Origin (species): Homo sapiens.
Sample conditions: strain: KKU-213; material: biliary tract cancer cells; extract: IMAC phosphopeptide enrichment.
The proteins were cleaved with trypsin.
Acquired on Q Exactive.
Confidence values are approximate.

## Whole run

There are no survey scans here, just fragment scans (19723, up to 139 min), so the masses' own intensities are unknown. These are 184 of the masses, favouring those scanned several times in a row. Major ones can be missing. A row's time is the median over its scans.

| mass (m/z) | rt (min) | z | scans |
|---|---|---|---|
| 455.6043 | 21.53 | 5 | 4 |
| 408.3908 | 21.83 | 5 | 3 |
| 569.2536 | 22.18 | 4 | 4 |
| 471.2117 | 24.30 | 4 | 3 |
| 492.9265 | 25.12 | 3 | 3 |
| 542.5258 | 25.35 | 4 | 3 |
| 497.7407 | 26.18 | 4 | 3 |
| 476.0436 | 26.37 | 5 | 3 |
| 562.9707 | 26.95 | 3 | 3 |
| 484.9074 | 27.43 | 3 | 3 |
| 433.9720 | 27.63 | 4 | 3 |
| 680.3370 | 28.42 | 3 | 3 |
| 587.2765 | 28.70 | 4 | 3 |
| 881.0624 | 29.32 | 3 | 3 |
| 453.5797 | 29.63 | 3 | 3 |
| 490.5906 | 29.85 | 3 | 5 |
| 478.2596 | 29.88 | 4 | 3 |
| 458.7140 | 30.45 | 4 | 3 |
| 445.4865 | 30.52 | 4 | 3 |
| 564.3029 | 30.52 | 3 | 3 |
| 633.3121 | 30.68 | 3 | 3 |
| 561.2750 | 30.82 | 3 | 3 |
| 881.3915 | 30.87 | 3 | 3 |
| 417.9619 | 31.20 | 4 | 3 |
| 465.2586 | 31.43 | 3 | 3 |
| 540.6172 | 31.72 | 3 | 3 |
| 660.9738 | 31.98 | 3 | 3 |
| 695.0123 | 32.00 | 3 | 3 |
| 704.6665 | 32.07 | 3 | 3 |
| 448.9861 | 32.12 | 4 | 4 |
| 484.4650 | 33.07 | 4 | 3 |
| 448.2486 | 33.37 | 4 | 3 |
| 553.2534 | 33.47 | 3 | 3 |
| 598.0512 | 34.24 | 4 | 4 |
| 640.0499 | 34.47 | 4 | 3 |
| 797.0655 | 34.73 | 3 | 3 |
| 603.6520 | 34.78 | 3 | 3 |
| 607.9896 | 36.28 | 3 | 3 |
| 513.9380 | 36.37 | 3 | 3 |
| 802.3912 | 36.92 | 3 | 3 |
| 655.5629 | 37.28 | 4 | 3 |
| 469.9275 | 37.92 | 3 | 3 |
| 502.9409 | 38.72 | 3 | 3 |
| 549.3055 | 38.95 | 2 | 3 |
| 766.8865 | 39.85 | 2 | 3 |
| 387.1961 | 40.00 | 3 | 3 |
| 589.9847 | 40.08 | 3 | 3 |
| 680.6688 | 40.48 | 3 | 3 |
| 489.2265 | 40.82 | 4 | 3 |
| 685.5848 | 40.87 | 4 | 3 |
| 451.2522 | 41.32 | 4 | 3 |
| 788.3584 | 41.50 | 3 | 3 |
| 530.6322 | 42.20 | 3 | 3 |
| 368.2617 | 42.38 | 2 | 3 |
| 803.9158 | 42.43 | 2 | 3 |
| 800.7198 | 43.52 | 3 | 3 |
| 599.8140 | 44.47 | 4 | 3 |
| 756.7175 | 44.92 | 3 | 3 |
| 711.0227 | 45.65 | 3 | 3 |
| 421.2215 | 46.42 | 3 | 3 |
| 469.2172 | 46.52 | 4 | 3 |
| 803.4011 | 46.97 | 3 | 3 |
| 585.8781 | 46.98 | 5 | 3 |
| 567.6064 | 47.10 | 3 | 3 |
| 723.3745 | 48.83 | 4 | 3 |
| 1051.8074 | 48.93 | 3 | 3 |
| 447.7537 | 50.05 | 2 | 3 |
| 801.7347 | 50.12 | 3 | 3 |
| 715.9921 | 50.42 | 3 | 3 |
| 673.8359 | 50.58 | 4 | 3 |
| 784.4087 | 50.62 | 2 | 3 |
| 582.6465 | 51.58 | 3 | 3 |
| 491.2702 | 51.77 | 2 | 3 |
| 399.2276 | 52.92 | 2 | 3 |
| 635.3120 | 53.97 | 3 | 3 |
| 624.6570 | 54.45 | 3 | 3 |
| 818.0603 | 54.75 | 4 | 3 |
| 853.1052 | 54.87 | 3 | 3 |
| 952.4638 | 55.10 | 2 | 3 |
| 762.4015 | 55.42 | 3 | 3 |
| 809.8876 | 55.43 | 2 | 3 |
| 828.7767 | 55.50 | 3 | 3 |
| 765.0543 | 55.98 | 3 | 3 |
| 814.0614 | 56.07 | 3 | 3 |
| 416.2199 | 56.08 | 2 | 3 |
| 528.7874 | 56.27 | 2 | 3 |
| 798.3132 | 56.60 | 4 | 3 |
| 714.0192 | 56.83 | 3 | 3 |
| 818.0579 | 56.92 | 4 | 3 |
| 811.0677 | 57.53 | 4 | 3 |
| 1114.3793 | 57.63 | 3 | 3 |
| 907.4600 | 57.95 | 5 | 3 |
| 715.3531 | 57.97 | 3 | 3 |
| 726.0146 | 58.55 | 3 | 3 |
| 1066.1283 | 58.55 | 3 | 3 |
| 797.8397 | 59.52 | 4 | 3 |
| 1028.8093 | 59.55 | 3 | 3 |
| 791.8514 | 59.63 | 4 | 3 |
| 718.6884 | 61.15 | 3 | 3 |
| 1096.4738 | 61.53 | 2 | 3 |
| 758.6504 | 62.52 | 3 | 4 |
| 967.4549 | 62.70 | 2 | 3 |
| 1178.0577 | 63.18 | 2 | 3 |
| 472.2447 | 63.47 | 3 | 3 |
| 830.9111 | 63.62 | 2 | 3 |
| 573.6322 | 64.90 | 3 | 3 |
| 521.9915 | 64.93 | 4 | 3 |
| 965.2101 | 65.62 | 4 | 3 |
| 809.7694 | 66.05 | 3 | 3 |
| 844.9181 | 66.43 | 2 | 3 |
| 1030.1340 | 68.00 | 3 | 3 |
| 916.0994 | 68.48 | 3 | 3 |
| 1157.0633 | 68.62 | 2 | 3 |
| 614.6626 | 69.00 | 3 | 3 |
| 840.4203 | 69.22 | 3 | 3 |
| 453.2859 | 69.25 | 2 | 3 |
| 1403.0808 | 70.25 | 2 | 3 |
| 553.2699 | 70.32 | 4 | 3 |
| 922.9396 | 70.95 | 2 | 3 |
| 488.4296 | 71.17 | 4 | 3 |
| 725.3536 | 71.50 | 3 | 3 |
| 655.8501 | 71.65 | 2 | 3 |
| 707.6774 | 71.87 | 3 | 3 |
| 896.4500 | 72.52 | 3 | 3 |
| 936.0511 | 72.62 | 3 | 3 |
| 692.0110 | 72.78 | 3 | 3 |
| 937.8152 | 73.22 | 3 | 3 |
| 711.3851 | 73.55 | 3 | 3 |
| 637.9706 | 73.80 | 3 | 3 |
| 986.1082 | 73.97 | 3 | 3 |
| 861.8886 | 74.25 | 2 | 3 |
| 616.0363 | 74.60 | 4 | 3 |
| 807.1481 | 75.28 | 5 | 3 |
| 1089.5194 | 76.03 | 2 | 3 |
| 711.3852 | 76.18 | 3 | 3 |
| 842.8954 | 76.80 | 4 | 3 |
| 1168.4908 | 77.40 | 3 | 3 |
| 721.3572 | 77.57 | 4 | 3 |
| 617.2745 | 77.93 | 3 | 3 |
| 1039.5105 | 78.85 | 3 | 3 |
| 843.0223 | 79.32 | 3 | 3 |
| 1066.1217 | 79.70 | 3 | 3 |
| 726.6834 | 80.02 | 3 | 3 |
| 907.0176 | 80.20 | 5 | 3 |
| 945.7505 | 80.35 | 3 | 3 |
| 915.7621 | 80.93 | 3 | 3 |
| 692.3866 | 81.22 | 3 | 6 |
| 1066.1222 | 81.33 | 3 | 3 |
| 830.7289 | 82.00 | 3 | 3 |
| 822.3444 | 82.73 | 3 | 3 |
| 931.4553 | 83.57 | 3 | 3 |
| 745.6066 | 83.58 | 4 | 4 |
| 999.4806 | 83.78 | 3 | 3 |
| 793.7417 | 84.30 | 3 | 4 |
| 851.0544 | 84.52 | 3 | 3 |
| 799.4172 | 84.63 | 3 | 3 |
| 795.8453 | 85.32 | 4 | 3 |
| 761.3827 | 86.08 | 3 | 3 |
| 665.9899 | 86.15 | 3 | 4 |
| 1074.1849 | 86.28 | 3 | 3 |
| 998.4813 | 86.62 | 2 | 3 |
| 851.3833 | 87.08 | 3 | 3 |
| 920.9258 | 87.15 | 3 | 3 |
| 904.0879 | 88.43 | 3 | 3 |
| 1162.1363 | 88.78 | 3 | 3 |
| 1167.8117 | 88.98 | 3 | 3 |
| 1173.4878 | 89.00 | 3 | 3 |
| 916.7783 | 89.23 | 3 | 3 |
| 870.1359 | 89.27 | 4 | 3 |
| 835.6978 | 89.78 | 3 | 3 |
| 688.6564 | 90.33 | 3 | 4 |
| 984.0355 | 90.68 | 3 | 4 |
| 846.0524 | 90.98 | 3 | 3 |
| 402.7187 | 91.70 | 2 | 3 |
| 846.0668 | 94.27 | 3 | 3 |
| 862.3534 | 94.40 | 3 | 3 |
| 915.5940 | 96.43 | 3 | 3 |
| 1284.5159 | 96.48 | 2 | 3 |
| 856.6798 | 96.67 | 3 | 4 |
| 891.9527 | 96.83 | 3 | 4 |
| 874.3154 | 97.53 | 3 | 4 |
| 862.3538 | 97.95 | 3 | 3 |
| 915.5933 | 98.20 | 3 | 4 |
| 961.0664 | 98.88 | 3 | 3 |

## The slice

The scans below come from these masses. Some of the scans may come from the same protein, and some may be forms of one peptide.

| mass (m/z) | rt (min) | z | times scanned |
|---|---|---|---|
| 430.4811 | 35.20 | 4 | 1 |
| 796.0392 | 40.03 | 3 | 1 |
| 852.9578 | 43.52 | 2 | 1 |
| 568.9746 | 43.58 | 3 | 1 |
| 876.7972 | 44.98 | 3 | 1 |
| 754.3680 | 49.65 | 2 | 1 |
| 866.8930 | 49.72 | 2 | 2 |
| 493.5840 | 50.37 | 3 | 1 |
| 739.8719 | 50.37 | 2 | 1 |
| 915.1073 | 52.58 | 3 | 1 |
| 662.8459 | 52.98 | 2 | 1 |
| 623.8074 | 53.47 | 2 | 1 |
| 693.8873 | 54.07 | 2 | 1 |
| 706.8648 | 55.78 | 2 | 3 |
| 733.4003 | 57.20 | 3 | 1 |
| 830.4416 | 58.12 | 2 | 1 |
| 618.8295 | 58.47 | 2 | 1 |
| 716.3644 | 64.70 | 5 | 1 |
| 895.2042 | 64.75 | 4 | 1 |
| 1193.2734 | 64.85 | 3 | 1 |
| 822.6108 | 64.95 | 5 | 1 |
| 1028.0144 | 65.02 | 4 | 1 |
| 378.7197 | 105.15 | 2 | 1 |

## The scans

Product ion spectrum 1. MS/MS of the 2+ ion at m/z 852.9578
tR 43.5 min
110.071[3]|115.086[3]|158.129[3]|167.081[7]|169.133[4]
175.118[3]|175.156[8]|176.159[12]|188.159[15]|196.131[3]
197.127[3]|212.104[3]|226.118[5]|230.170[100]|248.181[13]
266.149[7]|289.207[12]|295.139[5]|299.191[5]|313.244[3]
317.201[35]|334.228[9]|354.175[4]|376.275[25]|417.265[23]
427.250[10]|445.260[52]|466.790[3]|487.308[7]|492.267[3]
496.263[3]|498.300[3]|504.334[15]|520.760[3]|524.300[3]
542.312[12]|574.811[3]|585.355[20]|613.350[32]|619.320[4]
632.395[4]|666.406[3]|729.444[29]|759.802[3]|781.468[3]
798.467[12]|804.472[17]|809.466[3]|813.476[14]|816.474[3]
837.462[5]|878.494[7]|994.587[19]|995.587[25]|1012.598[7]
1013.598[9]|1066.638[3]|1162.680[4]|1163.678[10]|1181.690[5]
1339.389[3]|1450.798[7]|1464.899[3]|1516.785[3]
Ranked matches:
#1 [TMT6plex]-SQPAPVS[Phospho]PQQK[TMT6plex] 0.99
Matched peaks: 169.133 -> int. PV-CO, 197.127 -> int. PV, 226.118 -> int. QP, 230.170 -> whole tag, 266.149 -> int. PAP, 289.207 -> a1, 317.201 -> b1, 354.175 -> int. PQQ, 376.275 -> y1, 417.265 -> a2, 427.250 -> b2-H2O, 445.260 -> b2, 487.308 -> y2-NH3, 504.334 -> y2, 524.300 -> b3-H2O, 542.312 -> b3, 585.355 -> a4, 613.350 -> b4, 632.395 -> y3, 729.444 -> y4, 798.467 -> y5-H3PO4, 809.466 -> b6, 878.494 -> b7-H3PO4, 994.587 -> y7-H3PO4, 1162.680 -> y9-H3PO4

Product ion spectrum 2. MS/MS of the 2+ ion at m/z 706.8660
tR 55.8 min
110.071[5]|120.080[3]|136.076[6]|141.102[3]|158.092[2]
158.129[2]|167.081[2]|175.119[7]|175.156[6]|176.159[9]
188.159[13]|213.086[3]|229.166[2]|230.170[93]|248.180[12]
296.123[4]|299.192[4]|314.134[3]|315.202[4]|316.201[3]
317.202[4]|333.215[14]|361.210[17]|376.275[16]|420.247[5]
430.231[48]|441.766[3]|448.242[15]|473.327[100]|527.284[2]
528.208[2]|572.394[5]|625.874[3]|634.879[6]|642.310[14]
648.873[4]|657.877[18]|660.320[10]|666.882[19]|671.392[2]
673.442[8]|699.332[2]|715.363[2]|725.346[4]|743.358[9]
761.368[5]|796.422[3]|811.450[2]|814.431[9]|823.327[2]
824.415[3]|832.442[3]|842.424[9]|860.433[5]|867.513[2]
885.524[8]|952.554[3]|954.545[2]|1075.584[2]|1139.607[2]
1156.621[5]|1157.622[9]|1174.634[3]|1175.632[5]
Ranked matches:
#1 [TMT6plex]-MS[Phospho]PDTVPK[TMT6plex] 0.99
Matched peaks: 213.086 -> int. PD, 230.170 -> whole tag, 296.123 -> int. PDT-H2O, 314.134 -> int. PDT, 333.215 -> a1, 361.210 -> b1, 376.275 -> y1, 430.231 -> b2-H3PO4, 473.327 -> y2, 527.284 -> b3-H3PO4, 528.208 -> b2, 572.394 -> y3, 642.310 -> b4-H3PO4, 657.877 -> parent-H3PO4++, 673.442 -> y4, 743.358 -> b5-H3PO4, 823.327 -> b5-H2O, 842.424 -> b6-H3PO4, 867.513 -> y6-H2O, 885.524 -> y6, 954.545 -> y7-H3PO4

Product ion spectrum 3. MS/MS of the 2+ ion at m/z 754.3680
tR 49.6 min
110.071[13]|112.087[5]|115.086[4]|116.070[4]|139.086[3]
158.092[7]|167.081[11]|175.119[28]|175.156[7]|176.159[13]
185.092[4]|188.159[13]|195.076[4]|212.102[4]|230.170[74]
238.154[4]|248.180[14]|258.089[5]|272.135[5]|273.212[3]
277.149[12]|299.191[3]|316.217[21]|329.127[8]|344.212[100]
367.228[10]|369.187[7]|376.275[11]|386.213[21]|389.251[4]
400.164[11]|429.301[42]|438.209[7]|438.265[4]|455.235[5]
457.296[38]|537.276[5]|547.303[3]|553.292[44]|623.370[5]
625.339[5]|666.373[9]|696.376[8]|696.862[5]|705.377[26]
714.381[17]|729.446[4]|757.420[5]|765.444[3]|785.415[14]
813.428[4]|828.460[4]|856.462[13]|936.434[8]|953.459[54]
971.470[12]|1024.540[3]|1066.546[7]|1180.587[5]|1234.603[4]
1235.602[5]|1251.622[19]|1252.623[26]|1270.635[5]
Ranked matches:
#1 [TMT6plex]-NIPC[Carbamidomethyl]AAVS[Phospho]PNR 0.99
Matched peaks: 112.087 -> imm. R-NH3, 158.092 -> y1-NH3, 175.119 -> y1, 212.102 -> int. PN, 230.170 -> whole tag, 258.089 -> int. PC[Carbamidomethyl], 272.135 -> y2-NH3, 316.217 -> a1, 329.127 -> int. PC[Carbamidomethyl]A, 344.212 -> b1, 369.187 -> y3-NH3, 386.213 -> y3, 400.164 -> int. PC[Carbamidomethyl]AA, 429.301 -> a2, 455.235 -> y4-H3PO4, 457.296 -> b2, 625.339 -> y6-H3PO4, 705.377 -> parent-H3PO4++, 714.381 -> b4, 757.420 -> a5, 785.415 -> b5, 953.459 -> y9-H3PO4, 1024.540 -> b8-H3PO4, 1066.546 -> y10-H3PO4

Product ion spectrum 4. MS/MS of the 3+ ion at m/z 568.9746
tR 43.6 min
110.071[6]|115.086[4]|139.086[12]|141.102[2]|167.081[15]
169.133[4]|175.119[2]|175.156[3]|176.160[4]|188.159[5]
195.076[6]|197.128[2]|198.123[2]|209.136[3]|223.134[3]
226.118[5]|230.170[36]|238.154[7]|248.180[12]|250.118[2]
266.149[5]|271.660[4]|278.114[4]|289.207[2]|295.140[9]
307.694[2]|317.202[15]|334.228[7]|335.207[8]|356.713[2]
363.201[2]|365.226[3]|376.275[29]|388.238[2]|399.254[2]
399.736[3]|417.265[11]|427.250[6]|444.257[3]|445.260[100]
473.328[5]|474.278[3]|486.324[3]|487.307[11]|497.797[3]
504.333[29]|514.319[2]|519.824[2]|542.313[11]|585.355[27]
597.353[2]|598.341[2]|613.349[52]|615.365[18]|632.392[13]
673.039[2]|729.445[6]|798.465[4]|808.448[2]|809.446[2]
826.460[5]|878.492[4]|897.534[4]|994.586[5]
Same neutral mass as scan 1, at another charge and at about the same time. The peaks in common include scan 1's b1, b2, b3, b4, y1, y2, y3 and y4.
Ranked matches:
#1 [TMT6plex]-SQPAPVS[Phospho]PQQK[TMT6plex] 0.99
Matched peaks: 169.133 -> int. PV-CO, 197.128 -> int. PV, 198.123 -> int. QP-CO, 226.118 -> int. QP, 230.170 -> whole tag, 266.149 -> int. PAP, 289.207 -> a1, 317.202 -> b1, 356.713 -> y4-NH3++, 365.226 -> y4++, 376.275 -> y1, 399.736 -> y5-H3PO4++, 417.265 -> a2, 427.250 -> b2-H2O, 445.260 -> b2, 486.324 -> y2-H2O, 487.307 -> y2-NH3, 497.797 -> y7-H3PO4++, 504.333 -> y2, 514.319 -> a3, 542.313 -> b3, 585.355 -> a4, 613.349 -> b4, 615.365 -> y3-NH3, 632.392 -> y3, 729.445 -> y4, 798.465 -> y5-H3PO4, 878.492 -> b7-H3PO4, 897.534 -> y6-H3PO4, 994.586 -> y7-H3PO4

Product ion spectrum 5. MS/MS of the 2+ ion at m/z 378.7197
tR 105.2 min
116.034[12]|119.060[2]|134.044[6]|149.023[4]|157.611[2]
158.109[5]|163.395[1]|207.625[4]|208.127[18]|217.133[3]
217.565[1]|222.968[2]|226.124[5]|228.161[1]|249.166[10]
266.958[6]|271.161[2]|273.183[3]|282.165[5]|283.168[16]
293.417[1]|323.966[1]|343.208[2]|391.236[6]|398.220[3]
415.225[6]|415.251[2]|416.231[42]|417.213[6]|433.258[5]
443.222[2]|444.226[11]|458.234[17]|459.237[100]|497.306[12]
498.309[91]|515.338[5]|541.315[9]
Ranked matches: none found

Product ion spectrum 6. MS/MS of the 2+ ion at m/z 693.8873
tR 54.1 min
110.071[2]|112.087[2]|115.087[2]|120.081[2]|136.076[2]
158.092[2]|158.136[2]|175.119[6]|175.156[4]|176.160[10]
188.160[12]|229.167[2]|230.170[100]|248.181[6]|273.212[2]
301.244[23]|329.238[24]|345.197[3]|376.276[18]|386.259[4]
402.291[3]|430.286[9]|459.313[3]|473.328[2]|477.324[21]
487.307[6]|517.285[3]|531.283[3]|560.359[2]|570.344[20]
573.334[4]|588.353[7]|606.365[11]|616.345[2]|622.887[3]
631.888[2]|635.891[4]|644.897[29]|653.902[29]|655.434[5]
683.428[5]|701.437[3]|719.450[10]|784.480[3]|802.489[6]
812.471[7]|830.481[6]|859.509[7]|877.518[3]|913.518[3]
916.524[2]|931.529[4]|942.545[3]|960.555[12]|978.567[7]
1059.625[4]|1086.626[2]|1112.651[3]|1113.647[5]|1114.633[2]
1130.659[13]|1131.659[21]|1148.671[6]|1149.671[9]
Ranked matches:
#1 [TMT6plex]-VTGT[Phospho]LETK[TMT6plex] 0.99
Matched peaks: 230.170 -> whole tag, 301.244 -> a1, 329.238 -> b1, 376.276 -> y1, 402.291 -> a2, 430.286 -> b2, 459.313 -> a3, 477.324 -> y2, 487.307 -> b3, 570.344 -> b4-H3PO4, 588.353 -> y3-H2O, 606.365 -> y3, 644.897 -> parent-H3PO4++, 683.428 -> b5-H3PO4, 701.437 -> y4-H2O, 719.450 -> y4, 802.489 -> y5-H3PO4, 812.471 -> b6-H3PO4, 859.509 -> y6-H3PO4, 913.518 -> b7-H3PO4, 960.555 -> y7-H3PO4

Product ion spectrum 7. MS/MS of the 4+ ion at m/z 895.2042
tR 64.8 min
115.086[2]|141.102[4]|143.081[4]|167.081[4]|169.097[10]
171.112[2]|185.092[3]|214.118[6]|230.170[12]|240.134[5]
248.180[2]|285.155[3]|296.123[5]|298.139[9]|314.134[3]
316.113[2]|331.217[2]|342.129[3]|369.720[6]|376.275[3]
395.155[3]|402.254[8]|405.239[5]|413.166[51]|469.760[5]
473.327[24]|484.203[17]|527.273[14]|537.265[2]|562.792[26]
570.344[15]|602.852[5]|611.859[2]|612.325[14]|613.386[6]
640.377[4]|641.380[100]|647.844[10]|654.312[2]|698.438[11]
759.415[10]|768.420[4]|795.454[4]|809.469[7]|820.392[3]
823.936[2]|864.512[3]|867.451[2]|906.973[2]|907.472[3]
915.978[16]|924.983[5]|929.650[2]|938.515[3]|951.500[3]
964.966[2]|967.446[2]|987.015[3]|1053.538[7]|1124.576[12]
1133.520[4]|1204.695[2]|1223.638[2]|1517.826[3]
Ranked matches:
#1 [TMT6plex]-TAPAAPAEDAVAAAAAAPSEPSEPSRPS[Phospho]PQPK[TMT6plex] 0.85
#2 [TMT6plex]-TAPAAPAEDAVAAAAAAPSEPSEPS[Phospho]RPSPQPK[TMT6plex] 0.15
Too few site-determining ions to place the modification firmly.
Matched peaks (top candidate): 115.086 -> int. AA-CO, 141.102 -> int. AP-CO, 143.081 -> int. AA, 167.081 -> int. PS-H2O, 169.097 -> int. AP, 171.112 -> int. AV, 185.092 -> int. PS, 214.118 -> int. AAA, 230.170 -> whole tag, 240.134 -> int. APA, 285.155 -> int. AAAA, 296.123 -> int. PSE-H2O, 298.139 -> int. PAE, 314.134 -> int. PSE, 316.113 -> int. AED, 331.217 -> b1, 376.275 -> y1, 402.254 -> b2, 413.166 -> int. PAED, 473.327 -> y2, 484.203 -> int. PAEDA, 537.265 -> int. PAAPAE, 570.344 -> b4, 602.852 -> y9-H3PO4++, 613.386 -> a5, 641.380 -> b5, 698.438 -> y4, 759.415 -> y12-H3PO4++, 809.469 -> b7, 823.936 -> y13-H3PO4++, 864.512 -> y6-H3PO4, 867.451 -> y14-H3PO4++, 915.978 -> y15-H3PO4++, 938.515 -> b8, 951.500 -> y16-H3PO4++, 964.966 -> y15++, 987.015 -> y17-H3PO4++, 1053.538 -> b9, 1124.576 -> b10, 1204.695 -> y9-H3PO4, 1223.638 -> b11, 1517.826 -> y12-H3PO4

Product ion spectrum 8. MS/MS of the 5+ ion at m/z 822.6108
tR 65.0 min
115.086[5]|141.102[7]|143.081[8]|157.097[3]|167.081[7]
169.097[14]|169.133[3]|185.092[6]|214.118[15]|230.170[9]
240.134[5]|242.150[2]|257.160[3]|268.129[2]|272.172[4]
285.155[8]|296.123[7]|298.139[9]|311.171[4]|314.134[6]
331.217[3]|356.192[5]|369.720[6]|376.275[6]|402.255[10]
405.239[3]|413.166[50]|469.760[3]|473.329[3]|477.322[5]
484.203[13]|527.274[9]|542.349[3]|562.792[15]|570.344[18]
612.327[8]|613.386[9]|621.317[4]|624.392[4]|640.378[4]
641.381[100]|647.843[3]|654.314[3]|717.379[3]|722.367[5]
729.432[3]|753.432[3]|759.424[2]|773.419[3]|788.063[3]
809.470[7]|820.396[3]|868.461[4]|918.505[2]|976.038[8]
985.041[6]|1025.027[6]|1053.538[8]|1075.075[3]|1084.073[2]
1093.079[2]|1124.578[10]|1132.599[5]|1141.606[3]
Against scan 7, this peptide measures about 531.23 Da heavier. Recurring here: scan 7's b1, b2, b4, b5, b7, b9 and b10.
Ranked matches:
#1 [TMT6plex]-TAPAAPAEDAVAAAAAAPSEPSEPSRPS[Phospho]PQPK[TMT6plex]PRT[Phospho]P 0.50
#2 [TMT6plex]-TAPAAPAEDAVAAAAAAPSEPSEPS[Phospho]RPSPQPK[TMT6plex]PRT[Phospho]P 0.15
#3 [TMT6plex]-TAPAAPAEDAVAAAAAAPSEPSEPS[Phospho]RPS[Phospho]PQPK[TMT6plex]PRTP 0.10
Too few site-determining ions to place the modification firmly.
Matched peaks (top candidate): 214.118 -> int. AAA, 230.170 -> whole tag, 240.134 -> int. APA, 242.150 -> int. AVA, 285.155 -> int. AAAA, 296.123 -> int. PSE-H2O, 298.139 -> int. PAE, 311.171 -> int. APAA, 314.134 -> int. PSE, 331.217 -> b1, 402.255 -> b2, 413.166 -> int. PAED, 484.203 -> int. PAEDA, 542.349 -> a4, 570.344 -> b4, 613.386 -> a5, 641.381 -> b5, 809.470 -> b7, 868.461 -> y13-H3PO4++, 1025.027 -> y16-H3PO4++, 1053.538 -> b9, 1124.578 -> b10, 1132.599 -> y7

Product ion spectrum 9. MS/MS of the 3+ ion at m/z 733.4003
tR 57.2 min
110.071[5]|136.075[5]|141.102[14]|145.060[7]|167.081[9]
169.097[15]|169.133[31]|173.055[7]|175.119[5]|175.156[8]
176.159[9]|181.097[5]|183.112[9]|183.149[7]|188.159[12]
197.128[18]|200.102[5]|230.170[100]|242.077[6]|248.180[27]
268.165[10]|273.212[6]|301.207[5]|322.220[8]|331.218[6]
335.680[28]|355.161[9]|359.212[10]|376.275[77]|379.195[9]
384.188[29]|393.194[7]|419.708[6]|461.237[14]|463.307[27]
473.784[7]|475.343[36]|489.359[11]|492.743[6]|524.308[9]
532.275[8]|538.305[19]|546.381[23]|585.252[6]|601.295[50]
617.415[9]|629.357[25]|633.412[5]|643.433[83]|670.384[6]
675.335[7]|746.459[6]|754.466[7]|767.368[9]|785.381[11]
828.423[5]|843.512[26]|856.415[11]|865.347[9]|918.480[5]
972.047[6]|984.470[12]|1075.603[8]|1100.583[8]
Ranked matches:
#1 [TMT6plex]-ETK[TMT6plex]EEVT[Phospho]PEQLK[TMT6plex] 0.99
Matched peaks: 230.170 -> whole tag, 331.218 -> a1, 355.161 -> int. PEQ, 359.212 -> b1, 376.275 -> y1, 473.784 -> b4++, 489.359 -> y2, 538.305 -> b5++, 617.415 -> y3, 629.357 -> b7-H3PO4++, 746.459 -> y4, 843.512 -> y5, 1075.603 -> b5

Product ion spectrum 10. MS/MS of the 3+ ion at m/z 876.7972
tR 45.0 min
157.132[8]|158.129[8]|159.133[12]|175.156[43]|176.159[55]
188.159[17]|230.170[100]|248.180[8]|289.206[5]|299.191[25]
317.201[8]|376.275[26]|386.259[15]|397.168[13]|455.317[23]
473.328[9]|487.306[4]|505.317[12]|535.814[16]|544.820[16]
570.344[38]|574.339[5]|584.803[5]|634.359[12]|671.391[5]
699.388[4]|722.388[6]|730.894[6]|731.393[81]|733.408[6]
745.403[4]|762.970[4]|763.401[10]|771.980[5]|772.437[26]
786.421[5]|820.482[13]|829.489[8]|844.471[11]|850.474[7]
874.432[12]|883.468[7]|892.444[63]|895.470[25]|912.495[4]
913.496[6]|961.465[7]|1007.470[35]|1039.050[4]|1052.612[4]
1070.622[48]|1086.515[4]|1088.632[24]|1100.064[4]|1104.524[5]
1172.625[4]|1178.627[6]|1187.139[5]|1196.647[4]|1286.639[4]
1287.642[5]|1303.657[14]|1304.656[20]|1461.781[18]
Ranked matches:
#1 [TMT6plex]-S[Phospho]PTK[TMT6plex]TDPK[TMT6plex]NEEEEK[TMT6plex] 0.85
Matched peaks: 230.170 -> whole tag, 376.275 -> y1, 397.168 -> b1, 487.306 -> y2-H2O, 505.317 -> y2, 535.814 -> b6-H3PO4++, 570.344 -> int. DPK[TMT6plex], 574.339 -> int. K[TMT6plex]TD, 584.803 -> b6++, 634.359 -> y3, 671.391 -> int. K[TMT6plex]TDP, 722.388 -> y8-NH3++, 762.970 -> b8-H3PO4++, 763.401 -> y4, 772.437 -> int. PTK[TMT6plex]TD, 874.432 -> y5-H2O, 892.444 -> y5, 1070.622 -> b6-H3PO4

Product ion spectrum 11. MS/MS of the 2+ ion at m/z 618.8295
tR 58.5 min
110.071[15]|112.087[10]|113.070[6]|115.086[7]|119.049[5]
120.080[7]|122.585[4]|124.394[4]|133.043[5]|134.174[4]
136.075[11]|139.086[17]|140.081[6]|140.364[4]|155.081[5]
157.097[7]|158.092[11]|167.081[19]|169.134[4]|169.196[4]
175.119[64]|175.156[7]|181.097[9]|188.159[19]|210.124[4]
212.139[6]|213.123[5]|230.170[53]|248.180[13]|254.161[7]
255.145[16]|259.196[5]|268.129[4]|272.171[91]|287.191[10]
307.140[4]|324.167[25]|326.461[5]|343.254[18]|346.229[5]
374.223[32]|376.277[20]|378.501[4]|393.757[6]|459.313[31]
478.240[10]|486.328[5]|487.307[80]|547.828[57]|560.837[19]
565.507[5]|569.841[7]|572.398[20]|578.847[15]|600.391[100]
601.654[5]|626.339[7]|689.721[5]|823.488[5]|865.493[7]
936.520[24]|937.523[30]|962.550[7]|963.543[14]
Ranked matches:
#1 [TMT6plex]-GSLLPTS[Phospho]PR 0.95
#2 [TMT6plex]-GSLLPT[Phospho]SPR 0.05
Too few site-determining ions to place the modification firmly.
Matched peaks (top candidate): 112.087 -> imm. R-NH3, 158.092 -> y1-NH3, 175.119 -> y1, 230.170 -> whole tag, 254.161 -> y2-H2O, 255.145 -> y2-NH3, 259.196 -> a1, 272.171 -> y2, 287.191 -> b1, 346.229 -> a2, 374.223 -> b2, 459.313 -> a3, 487.307 -> b3, 569.841 -> parent-H3PO4++, 572.398 -> a4, 600.391 -> b4

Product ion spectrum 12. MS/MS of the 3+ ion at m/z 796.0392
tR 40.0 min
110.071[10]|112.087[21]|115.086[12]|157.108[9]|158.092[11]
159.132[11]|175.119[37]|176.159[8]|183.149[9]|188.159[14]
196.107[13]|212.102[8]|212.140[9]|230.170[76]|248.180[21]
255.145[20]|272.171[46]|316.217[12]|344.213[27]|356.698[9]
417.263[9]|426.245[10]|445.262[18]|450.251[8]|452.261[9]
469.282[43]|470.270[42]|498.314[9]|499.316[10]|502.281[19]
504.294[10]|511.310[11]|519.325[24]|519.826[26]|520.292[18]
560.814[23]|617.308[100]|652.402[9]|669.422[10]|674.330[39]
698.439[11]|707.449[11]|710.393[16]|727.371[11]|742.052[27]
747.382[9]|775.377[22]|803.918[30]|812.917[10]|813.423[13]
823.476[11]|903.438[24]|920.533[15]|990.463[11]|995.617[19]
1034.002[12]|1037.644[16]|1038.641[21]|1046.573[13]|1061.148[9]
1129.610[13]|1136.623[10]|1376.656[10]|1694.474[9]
Ranked matches:
#1 [TMT6plex]-NTGN[Deamidated]GT[Phospho]QSSM[Oxidation]GSPLTRPTPR at M+1 0.90
Matched peaks: 112.087 -> imm. R-NH3, 157.108 -> y1-H2O, 158.092 -> y1-NH3, 175.119 -> y1, 230.170 -> whole tag, 255.145 -> y2-NH3, 272.171 -> y2, 316.217 -> a1, 344.213 -> b1, 417.263 -> a2, 445.262 -> b2, 452.261 -> y4-H2O, 469.282 -> y8++, 470.270 -> y4, 502.281 -> b3, 617.308 -> b4, 674.330 -> b5, 710.393 -> y6-NH3, 823.476 -> y7-NH3, 920.533 -> y8-NH3

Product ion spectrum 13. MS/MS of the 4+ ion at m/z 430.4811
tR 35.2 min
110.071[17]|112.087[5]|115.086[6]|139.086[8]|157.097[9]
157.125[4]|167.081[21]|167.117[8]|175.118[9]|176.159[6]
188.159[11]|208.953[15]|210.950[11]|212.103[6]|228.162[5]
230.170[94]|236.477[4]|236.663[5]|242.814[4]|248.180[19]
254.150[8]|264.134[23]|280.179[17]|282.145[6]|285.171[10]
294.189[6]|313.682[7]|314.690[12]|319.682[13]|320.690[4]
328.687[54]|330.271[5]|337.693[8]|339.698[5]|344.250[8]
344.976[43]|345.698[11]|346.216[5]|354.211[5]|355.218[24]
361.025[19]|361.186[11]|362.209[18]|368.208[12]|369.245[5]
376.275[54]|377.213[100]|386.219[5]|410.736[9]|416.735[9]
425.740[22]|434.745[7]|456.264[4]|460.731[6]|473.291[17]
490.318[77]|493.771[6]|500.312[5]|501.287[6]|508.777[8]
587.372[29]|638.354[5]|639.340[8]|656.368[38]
Ranked matches:
#1 [TMT6plex]-RNS[Phospho]SPPPSPNK[TMT6plex] 0.50
#2 [TMT6plex]-RNSS[Phospho]PPPSPNK[TMT6plex] 0.45
Too few site-determining ions to place the modification firmly.
Matched peaks (top candidate): 112.087 -> imm. R-NH3, 212.103 -> int. PN, 230.170 -> whole tag, 264.134 -> int. SPP-H2O, 282.145 -> int. SPP, 285.171 -> b3-H3PO4++, 294.189 -> y3++, 328.687 -> b4-H3PO4++, 376.275 -> y1, 377.213 -> b5-H3PO4++, 425.740 -> b6-H3PO4++, 473.291 -> y2-NH3, 490.318 -> y2, 500.312 -> b2, 587.372 -> y3, 656.368 -> b4-H3PO4

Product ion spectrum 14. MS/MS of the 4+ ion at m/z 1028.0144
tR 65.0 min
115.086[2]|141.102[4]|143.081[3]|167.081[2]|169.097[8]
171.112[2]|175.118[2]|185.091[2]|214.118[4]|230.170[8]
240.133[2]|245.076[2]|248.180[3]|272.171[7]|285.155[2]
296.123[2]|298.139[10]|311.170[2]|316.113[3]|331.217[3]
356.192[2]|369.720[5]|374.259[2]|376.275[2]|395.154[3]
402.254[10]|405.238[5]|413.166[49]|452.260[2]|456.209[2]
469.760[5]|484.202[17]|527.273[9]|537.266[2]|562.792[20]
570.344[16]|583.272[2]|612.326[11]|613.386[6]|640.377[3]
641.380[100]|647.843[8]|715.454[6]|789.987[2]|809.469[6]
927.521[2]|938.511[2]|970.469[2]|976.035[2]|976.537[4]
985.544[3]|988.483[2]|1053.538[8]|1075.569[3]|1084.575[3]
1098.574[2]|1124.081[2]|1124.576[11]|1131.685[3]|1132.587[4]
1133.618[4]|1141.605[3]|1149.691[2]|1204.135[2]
Ranked matches:
#1 [TMT6plex]-TAPAAPAEDAVAAAAAAPSEPSEPSRPS[Phospho]PQPK[TMT6plex]PRT[Phospho]P 0.20
#2 [TMT6plex]-TAPAAPAEDAVAAAAAAPSEPSEPS[Phospho]RPS[Phospho]PQPK[TMT6plex]PRTP 0.15
#3 [TMT6plex]-TAPAAPAEDAVAAAAAAPSEPS[Phospho]EPSRPS[Phospho]PQPK[TMT6plex]PRTP 0.15
#4 [TMT6plex]-TAPAAPAEDAVAAAAAAPS[Phospho]EPSEPSRPS[Phospho]PQPK[TMT6plex]PRTP 0.15
Too few site-determining ions to place the modification firmly.
Matched peaks (top candidate): 214.118 -> int. AAA, 230.170 -> whole tag, 240.133 -> int. APA, 285.155 -> int. AAAA, 298.139 -> int. PAE, 311.170 -> int. APAA, 316.113 -> int. AED, 331.217 -> b1, 374.259 -> a2, 402.254 -> b2, 413.166 -> int. PAED, 452.260 -> y4-H3PO4, 484.202 -> int. PAEDA, 537.266 -> int. PAAPAE, 570.344 -> b4, 583.272 -> int. PAEDAV, 613.386 -> a5, 641.380 -> b5, 809.469 -> b7, 938.511 -> b8, 1053.538 -> b9, 1124.576 -> b10, 1131.685 -> y8-H3PO4

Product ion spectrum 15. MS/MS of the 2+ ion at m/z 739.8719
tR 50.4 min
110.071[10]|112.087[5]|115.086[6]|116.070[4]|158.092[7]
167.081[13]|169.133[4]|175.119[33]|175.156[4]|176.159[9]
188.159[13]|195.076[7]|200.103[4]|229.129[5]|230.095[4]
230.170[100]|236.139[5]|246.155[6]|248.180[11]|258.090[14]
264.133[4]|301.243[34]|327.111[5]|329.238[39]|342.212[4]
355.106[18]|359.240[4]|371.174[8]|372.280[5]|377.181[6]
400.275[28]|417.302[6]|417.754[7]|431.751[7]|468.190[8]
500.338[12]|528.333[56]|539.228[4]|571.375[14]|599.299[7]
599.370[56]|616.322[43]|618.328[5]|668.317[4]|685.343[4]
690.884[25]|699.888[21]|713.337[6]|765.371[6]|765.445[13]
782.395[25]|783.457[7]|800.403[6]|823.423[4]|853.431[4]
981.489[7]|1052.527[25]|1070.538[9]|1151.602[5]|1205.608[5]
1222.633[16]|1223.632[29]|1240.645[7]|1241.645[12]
Ranked matches:
#1 [TMT6plex]-VAQAPS[Phospho]PC[Carbamidomethyl]IAR 0.99
Matched peaks: 112.087 -> imm. R-NH3, 158.092 -> y1-NH3, 175.119 -> y1, 200.103 -> int. AQ, 229.129 -> y2-NH3, 230.095 -> int. PC[Carbamidomethyl]-CO, 230.170 -> whole tag, 246.155 -> y2, 258.090 -> int. PC[Carbamidomethyl], 301.243 -> a1, 329.238 -> b1, 342.212 -> y3-NH3, 359.240 -> y3, 371.174 -> int. PC[Carbamidomethyl]I, 372.280 -> a2, 400.275 -> b2, 500.338 -> a3, 528.333 -> b3, 571.375 -> a4, 599.299 -> y5-NH3, 599.370 -> b4, 616.322 -> y5, 685.343 -> y6-H3PO4, 690.884 -> parent-H3PO4++, 765.445 -> b6-H3PO4, 782.395 -> y7-H3PO4, 853.431 -> y8-H3PO4, 981.489 -> y9-H3PO4, 1052.527 -> y10-H3PO4

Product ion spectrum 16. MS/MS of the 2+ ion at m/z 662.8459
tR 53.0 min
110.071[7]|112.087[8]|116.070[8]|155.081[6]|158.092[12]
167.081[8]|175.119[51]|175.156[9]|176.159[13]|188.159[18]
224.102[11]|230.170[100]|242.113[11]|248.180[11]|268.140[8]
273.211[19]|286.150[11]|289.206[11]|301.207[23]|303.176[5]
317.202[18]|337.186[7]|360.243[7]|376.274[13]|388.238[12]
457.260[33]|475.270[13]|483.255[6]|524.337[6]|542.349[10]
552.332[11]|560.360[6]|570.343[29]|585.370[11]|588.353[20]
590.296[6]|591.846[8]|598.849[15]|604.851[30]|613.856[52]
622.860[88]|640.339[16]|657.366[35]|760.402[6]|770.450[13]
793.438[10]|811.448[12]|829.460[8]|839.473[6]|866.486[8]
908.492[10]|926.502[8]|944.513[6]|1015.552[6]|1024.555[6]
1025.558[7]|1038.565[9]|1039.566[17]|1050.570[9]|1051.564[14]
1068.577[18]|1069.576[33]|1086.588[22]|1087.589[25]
Ranked matches:
#1 [TMT6plex]-ASS[Phospho]LPGSLQR 0.98
Matched peaks: 112.087 -> imm. R-NH3, 158.092 -> y1-NH3, 175.119 -> y1, 224.102 -> int. PGS-H2O, 230.170 -> whole tag, 242.113 -> int. PGS, 273.211 -> a1, 286.150 -> y2-NH3, 301.207 -> b1, 303.176 -> y2, 360.243 -> a2, 388.238 -> b2, 457.260 -> b3-H3PO4, 483.255 -> int. PGSLQ, 570.343 -> b4-H3PO4, 613.856 -> parent-H3PO4++, 640.339 -> y6-NH3, 657.366 -> y6, 770.450 -> y7, 811.448 -> b7-H3PO4, 839.473 -> y8-H3PO4, 926.502 -> y9-H3PO4

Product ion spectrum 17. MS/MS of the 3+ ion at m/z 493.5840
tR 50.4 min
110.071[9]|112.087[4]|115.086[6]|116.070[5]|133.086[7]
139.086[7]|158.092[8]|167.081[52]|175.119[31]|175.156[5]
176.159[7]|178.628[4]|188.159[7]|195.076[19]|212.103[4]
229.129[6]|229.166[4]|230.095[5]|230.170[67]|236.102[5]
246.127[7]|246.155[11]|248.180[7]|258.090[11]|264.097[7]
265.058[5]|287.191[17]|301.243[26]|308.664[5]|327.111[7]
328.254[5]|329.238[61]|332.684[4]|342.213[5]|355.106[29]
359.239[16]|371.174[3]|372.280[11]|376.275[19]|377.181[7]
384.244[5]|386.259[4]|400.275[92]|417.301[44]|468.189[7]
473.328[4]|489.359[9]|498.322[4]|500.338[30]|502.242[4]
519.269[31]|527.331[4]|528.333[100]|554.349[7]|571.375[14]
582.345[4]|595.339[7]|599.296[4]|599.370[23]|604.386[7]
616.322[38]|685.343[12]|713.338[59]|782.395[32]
The same neutral mass as scan 15, at another charge and at about the same time. Shared peaks include that scan's b1, b2, b3, b4, y1, y2, y3 and y5.
Ranked matches:
#1 [TMT6plex]-VAQAPS[Phospho]PC[Carbamidomethyl]IAR 0.99
Matched peaks: 112.087 -> imm. R-NH3, 158.092 -> y1-NH3, 175.119 -> y1, 229.129 -> y2-NH3, 230.095 -> int. PC[Carbamidomethyl]-CO, 230.170 -> whole tag, 246.155 -> y2, 258.090 -> int. PC[Carbamidomethyl], 265.058 -> int. PS[Phospho], 301.243 -> a1, 308.664 -> y5++, 329.238 -> b1, 342.213 -> y3-NH3, 359.239 -> y3, 371.174 -> int. PC[Carbamidomethyl]I, 372.280 -> a2, 400.275 -> b2, 500.338 -> a3, 502.242 -> y4-NH3, 519.269 -> y4, 528.333 -> b3, 571.375 -> a4, 582.345 -> b4-NH3, 599.296 -> y5-NH3, 599.370 -> b4, 616.322 -> y5, 685.343 -> y6-H3PO4, 782.395 -> y7-H3PO4

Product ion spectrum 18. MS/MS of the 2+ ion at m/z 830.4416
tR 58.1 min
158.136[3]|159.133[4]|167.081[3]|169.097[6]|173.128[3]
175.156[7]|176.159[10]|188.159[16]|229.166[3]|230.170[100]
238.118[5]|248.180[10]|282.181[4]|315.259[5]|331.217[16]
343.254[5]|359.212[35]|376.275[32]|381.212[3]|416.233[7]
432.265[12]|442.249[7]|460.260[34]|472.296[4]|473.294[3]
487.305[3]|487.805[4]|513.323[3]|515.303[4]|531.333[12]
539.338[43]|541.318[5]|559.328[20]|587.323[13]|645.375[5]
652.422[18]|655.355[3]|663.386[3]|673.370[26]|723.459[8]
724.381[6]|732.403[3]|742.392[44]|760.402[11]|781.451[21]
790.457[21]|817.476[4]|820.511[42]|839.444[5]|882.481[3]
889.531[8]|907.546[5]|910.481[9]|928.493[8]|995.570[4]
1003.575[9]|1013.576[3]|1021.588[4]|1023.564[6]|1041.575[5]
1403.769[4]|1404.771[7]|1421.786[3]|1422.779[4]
Ranked matches:
#1 [TMT6plex]-ETVNS[Phospho]PAIYK[TMT6plex] 0.99
Matched peaks: 169.097 -> int. PA, 230.170 -> whole tag, 282.181 -> int. PAI, 331.217 -> a1, 359.212 -> b1, 376.275 -> y1, 432.265 -> a2, 442.249 -> b2-H2O, 460.260 -> b2, 531.333 -> a3, 539.338 -> y2, 541.318 -> b3-H2O, 559.328 -> b3, 645.375 -> a4, 652.422 -> y3, 655.355 -> b4-H2O, 673.370 -> b4, 723.459 -> y4, 742.392 -> b5-H3PO4, 781.451 -> parent-H3PO4++, 820.511 -> y5, 839.444 -> b6-H3PO4, 889.531 -> y6-H3PO4, 910.481 -> b7-H3PO4, 1003.575 -> y7-H3PO4, 1023.564 -> b8-H3PO4

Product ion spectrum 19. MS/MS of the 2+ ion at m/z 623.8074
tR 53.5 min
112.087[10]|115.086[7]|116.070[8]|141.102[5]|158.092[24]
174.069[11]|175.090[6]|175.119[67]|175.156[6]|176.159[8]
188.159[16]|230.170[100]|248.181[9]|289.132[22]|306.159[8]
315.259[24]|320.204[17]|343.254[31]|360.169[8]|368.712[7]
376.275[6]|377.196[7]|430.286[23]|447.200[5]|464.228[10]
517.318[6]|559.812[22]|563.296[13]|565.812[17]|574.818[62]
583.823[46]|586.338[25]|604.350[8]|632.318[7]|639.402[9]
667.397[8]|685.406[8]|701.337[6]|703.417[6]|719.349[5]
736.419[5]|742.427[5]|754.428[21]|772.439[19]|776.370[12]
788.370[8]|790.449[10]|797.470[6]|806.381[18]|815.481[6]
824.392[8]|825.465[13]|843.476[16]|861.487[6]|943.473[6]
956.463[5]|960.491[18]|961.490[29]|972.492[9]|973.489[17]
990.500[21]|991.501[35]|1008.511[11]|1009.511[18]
Ranked matches:
#1 [TMT6plex]-LSSS[Phospho]VSAMR 0.90
#2 [TMT6plex]-LSSSVS[Phospho]AMR 0.05
Too few site-determining ions to place the modification firmly.
Matched peaks (top candidate): 112.087 -> imm. R-NH3, 158.092 -> y1-NH3, 175.119 -> y1, 230.170 -> whole tag, 289.132 -> y2-NH3, 306.159 -> y2, 315.259 -> a1, 343.254 -> b1, 360.169 -> y3-NH3, 377.196 -> y3, 430.286 -> b2, 447.200 -> y4-NH3, 464.228 -> y4, 517.318 -> b3, 563.296 -> y5, 574.818 -> parent-H3PO4++, 586.338 -> b4-H3PO4, 632.318 -> y6-H3PO4, 685.406 -> b5-H3PO4, 719.349 -> y7-H3PO4, 772.439 -> b6-H3PO4, 806.381 -> y8-H3PO4, 843.476 -> b7-H3PO4

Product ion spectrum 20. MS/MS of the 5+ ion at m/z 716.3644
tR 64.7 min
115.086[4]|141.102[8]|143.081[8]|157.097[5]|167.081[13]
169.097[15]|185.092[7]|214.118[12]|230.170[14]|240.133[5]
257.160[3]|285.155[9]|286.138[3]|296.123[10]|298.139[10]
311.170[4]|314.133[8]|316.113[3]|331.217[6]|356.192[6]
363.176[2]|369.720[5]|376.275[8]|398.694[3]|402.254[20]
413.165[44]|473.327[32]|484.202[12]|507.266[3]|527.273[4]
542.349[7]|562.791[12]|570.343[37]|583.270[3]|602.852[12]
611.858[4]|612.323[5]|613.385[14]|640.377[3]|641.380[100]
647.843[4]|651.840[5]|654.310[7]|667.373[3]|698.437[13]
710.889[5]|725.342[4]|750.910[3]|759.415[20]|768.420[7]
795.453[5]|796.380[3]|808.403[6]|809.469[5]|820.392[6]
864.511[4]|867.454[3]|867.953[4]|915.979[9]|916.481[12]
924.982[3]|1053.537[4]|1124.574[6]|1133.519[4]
Same neutral mass as scan 7, in a different charge state and at about the same time. Shared peaks include scan 7's b4, b5, b7, b9, b10, y1, y2 and y4.
Ranked matches:
#1 [TMT6plex]-TAPAAPAEDAVAAAAAAPSEPSEPSRPS[Phospho]PQPK[TMT6plex] 0.90
#2 [TMT6plex]-TAPAAPAEDAVAAAAAAPSEPSEPS[Phospho]RPSPQPK[TMT6plex] 0.05
Too few site-determining ions to place the modification firmly.
Matched peaks (top candidate): 115.086 -> int. AA-CO, 141.102 -> int. AP-CO, 143.081 -> int. AA, 157.097 -> int. PS-CO, 167.081 -> int. PS-H2O, 169.097 -> int. AP, 185.092 -> int. PS, 214.118 -> int. AAA, 230.170 -> whole tag, 240.133 -> int. APA, 285.155 -> int. AAAA, 286.138 -> int. DAV, 296.123 -> int. PSE-H2O, 298.139 -> int. PAE, 311.170 -> int. APAA, 314.133 -> int. PSE, 316.113 -> int. AED, 331.217 -> b1, 376.275 -> y1, 402.254 -> b2, 413.165 -> int. PAED, 473.327 -> y2, 484.202 -> int. PAEDA, 542.349 -> a4, 570.343 -> b4, 583.270 -> int. PAEDAV, 602.852 -> y9-H3PO4++, 613.385 -> a5, 641.380 -> b5, 651.840 -> y9++, 667.373 -> y10-H3PO4++, 698.437 -> y4, 710.889 -> y11-H3PO4++, 759.415 -> y12-H3PO4++, 808.403 -> y12++, 809.469 -> b7, 864.511 -> y6-H3PO4, 867.454 -> y14-H3PO4++, 867.953 -> y14-H3PO4++ 13C, 915.979 -> y15-H3PO4++, 916.481 -> y15-H3PO4++ 13C, 1053.537 -> b9, 1124.574 -> b10

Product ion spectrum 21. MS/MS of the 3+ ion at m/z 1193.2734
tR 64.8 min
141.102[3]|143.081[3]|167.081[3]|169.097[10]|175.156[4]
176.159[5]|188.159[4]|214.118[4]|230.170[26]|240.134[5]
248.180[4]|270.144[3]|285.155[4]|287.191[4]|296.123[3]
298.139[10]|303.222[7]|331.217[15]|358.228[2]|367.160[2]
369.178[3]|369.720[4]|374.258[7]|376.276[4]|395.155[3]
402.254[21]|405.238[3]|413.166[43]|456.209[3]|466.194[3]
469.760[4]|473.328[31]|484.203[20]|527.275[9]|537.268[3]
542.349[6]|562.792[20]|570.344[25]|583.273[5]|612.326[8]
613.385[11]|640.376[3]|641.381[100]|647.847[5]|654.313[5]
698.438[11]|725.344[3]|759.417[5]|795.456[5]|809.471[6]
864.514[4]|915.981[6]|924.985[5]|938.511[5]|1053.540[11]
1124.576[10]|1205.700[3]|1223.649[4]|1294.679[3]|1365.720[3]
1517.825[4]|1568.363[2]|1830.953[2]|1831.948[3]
Same neutral mass as scan 7, at another charge and at about the same time. The peaks in common include scan 7's b7, b8, b9, b10, b11, y1, y2 and y4.
Ranked matches:
#1 [TMT6plex]-TAPAAPAEDAVAAAAAAPSEPSEPSRPS[Phospho]PQPK[TMT6plex] 0.85
#2 [TMT6plex]-TAPAAPAEDAVAAAAAAPSEPS[Phospho]EPSRPSPQPK[TMT6plex] 0.05
#3 [TMT6plex]-TAPAAPAEDAVAAAAAAPSEPSEPS[Phospho]RPSPQPK[TMT6plex] 0.05
Too few site-determining ions to place the modification firmly.
Matched peaks (top candidate): 141.102 -> int. AP-CO, 143.081 -> int. AA, 169.097 -> int. AP, 214.118 -> int. AAA, 230.170 -> whole tag, 240.134 -> int. APA, 285.155 -> int. AAAA, 298.139 -> int. PAE, 303.222 -> a1, 331.217 -> b1, 369.178 -> int. APAE, 374.258 -> a2, 376.276 -> y1, 402.254 -> b2, 413.166 -> int. PAED, 473.328 -> y2, 484.203 -> int. PAEDA, 537.268 -> int. PAAPAE, 542.349 -> a4, 570.344 -> b4, 583.273 -> int. PAEDAV, 613.385 -> a5, 641.381 -> b5, 698.438 -> y4, 759.417 -> y12-H3PO4++, 809.471 -> b7, 864.514 -> y6-H3PO4, 915.981 -> y15-H3PO4++, 938.511 -> b8, 1053.540 -> b9, 1124.576 -> b10, 1223.649 -> b11, 1294.679 -> b12, 1365.720 -> b13, 1517.825 -> y12-H3PO4, 1830.953 -> y15-H3PO4, 1831.948 -> y15-H3PO4 13C

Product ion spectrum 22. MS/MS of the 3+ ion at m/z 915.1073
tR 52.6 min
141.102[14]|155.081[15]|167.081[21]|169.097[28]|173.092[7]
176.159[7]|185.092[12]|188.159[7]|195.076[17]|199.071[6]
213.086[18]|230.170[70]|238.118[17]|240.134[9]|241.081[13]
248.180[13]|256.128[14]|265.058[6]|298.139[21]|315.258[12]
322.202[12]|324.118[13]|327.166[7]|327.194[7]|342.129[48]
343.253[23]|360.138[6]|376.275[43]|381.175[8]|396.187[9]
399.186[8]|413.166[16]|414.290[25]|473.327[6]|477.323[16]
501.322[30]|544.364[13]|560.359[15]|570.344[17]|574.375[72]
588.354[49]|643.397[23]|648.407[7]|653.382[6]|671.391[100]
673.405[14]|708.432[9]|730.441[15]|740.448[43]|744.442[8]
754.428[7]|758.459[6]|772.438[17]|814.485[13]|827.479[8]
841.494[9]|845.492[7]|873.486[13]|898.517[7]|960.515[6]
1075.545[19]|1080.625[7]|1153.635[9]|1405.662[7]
Ranked matches:
#1 [TMT6plex]-LASSPSTSDGGTDSPGTASPS[Phospho]PTK[TMT6plex] 0.90
Matched peaks: 155.081 -> int. PG, 167.081 -> int. SP-H2O, 173.092 -> int. TA, 185.092 -> int. SP, 230.170 -> whole tag, 238.118 -> int. PGT-H2O, 256.128 -> int. PGT, 265.058 -> int. PS[Phospho], 315.258 -> a1, 322.202 -> y4-H3PO4++, 327.166 -> int. PGTA, 343.253 -> b1, 376.275 -> y1, 414.290 -> b2, 473.327 -> a3, 477.323 -> y2, 501.322 -> b3, 560.359 -> a4, 570.344 -> b4-H2O, 574.375 -> y3, 588.354 -> b4, 643.397 -> y4-H3PO4, 740.448 -> y5-H3PO4, 744.442 -> a6, 754.428 -> b6-H2O, 772.438 -> b6, 827.479 -> y6-H3PO4, 845.492 -> a7, 873.486 -> b7, 898.517 -> y7-H3PO4, 960.515 -> b8, 1075.545 -> b9, 1153.635 -> y10-H3PO4, 1405.662 -> b13

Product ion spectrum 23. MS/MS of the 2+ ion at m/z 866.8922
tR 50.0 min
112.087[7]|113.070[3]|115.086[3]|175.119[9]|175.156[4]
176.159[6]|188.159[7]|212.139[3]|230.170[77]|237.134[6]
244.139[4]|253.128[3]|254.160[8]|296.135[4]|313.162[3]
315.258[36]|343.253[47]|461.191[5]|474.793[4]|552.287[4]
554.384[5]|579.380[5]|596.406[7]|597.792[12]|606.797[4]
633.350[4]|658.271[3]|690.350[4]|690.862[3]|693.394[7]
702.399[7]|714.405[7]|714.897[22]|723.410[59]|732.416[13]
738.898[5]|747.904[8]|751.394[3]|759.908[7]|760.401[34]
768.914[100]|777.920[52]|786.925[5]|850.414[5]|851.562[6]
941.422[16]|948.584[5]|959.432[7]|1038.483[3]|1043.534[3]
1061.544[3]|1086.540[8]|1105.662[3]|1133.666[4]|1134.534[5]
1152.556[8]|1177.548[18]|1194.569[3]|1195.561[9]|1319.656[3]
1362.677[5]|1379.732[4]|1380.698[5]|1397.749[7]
Ranked matches:
#1 [TMT6plex]-IPRPSVS[Phospho]QGC[Carbamidomethyl]S[Phospho]R 0.55
#2 [TMT6plex]-IPRPS[Phospho]VSQGC[Carbamidomethyl]S[Phospho]R 0.45
Too few site-determining ions to place the modification firmly.
Matched peaks (top candidate): 112.087 -> imm. R-NH3, 175.119 -> y1, 230.170 -> whole tag, 244.139 -> y2-H3PO4, 315.258 -> a1, 343.253 -> b1, 461.191 -> y4-H3PO4, 474.793 -> b7-H3PO4++, 579.380 -> b3-NH3, 596.406 -> b3, 948.584 -> b7-H3PO4, 1133.666 -> b9-H3PO4

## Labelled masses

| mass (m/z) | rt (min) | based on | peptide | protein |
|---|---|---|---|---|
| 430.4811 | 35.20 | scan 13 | [TMT6plex]-RNS[Phospho]SPPPSPNK[TMT6plex] (site uncertain) | ATP2B1 |
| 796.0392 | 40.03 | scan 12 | [TMT6plex]-NTGN[Deamidated]GT[Phospho]QSSM[Oxidation]GSPLTRPTPR at M+1 | CLASP2 |
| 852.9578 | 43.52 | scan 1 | [TMT6plex]-SQPAPVS[Phospho]PQQK[TMT6plex] | KLF10 |
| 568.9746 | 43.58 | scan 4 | [TMT6plex]-SQPAPVS[Phospho]PQQK[TMT6plex] | KLF10 |
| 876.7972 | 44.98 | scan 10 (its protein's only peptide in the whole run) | [TMT6plex]-S[Phospho]PTK[TMT6plex]TDPK[TMT6plex]NEEEEK[TMT6plex] | ZNF326 (rests on one peptide) |
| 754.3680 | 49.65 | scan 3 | [TMT6plex]-NIPC[Carbamidomethyl]AAVS[Phospho]PNR | KLF10 |
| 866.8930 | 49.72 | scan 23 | [TMT6plex]-IPRPSVS[Phospho]QGC[Carbamidomethyl]S[Phospho]R (site uncertain) | CLASP2 |
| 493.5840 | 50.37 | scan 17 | [TMT6plex]-VAQAPS[Phospho]PC[Carbamidomethyl]IAR | AFF1 |
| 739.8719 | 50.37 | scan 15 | [TMT6plex]-VAQAPS[Phospho]PC[Carbamidomethyl]IAR | AFF1 |
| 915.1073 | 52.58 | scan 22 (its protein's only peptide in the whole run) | [TMT6plex]-LASSPSTSDGGTDSPGTASPS[Phospho]PTK[TMT6plex] | KCTD3 (rests on one peptide) |
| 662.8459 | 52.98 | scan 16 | [TMT6plex]-ASS[Phospho]LPGSLQR | CLASP2 |
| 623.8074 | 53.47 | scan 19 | [TMT6plex]-LSSS[Phospho]VSAMR (site uncertain) | CLASP2 |
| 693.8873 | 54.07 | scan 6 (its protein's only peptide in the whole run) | [TMT6plex]-VTGT[Phospho]LETK[TMT6plex] | VDAC2 (rests on one peptide) |
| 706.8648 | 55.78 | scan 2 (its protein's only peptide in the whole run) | [TMT6plex]-MS[Phospho]PDTVPK[TMT6plex] | ALMS1 (rests on one peptide) |
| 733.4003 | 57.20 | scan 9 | [TMT6plex]-ETK[TMT6plex]EEVT[Phospho]PEQLK[TMT6plex] | UTP11 |
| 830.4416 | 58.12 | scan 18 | [TMT6plex]-ETVNS[Phospho]PAIYK[TMT6plex] | UTP11 |
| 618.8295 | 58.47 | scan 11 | [TMT6plex]-GSLLPTS[Phospho]PR (site uncertain) | BRD8 (or a close relative) |
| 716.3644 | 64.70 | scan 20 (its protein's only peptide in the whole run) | [TMT6plex]-TAPAAPAEDAVAAAAAAPSEPSEPSRPS[Phospho]PQPK[TMT6plex] (site uncertain) | PHLDA2 (rests on one peptide) |
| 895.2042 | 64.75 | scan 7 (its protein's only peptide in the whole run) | [TMT6plex]-TAPAAPAEDAVAAAAAAPSEPSEPSRPS[Phospho]PQPK[TMT6plex] (site uncertain) | PHLDA2 (rests on one peptide) |
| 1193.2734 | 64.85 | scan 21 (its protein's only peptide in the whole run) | [TMT6plex]-TAPAAPAEDAVAAAAAAPSEPSEPSRPS[Phospho]PQPK[TMT6plex] (site uncertain) | PHLDA2 (rests on one peptide) |
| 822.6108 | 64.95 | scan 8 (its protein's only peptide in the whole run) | [TMT6plex]-TAPAAPAEDAVAAAAAAPSEPSEPSRPS[Phospho]PQPK[TMT6plex]PRT[Phospho]P (uncertain) | PHLDA2, if the peptide is right (rests on one peptide) |
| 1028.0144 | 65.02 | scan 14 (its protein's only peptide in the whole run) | [TMT6plex]-TAPAAPAEDAVAAAAAAPSEPSEPSRPS[Phospho]PQPK[TMT6plex]PRT[Phospho]P (only a guess) | PHLDA2, if the peptide is right (rests on one peptide) |
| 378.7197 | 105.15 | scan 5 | unassigned | - |

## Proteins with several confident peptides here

- Scans 1, 3 and 4: 2 peptides of Krueppel-like factor 10 (KLF10, Q13118). These scans cover residues 199-209 and 243-253 of its 480 residues.
- Scans 9 and 18: 2 peptides of Probable U3 small nucleolar RNA-associated protein 11 (UTP11, Q9Y3A2). These scans cover residues 84-95 and 237-246 of its 253 residues.
- Scans 12, 16, 19 and 23: 4 peptides of CLIP-associating protein 2 (CLASP2, O75122). These scans cover residues 358-367, 519-530, 582-590 and 881-900 of its 1294 residues.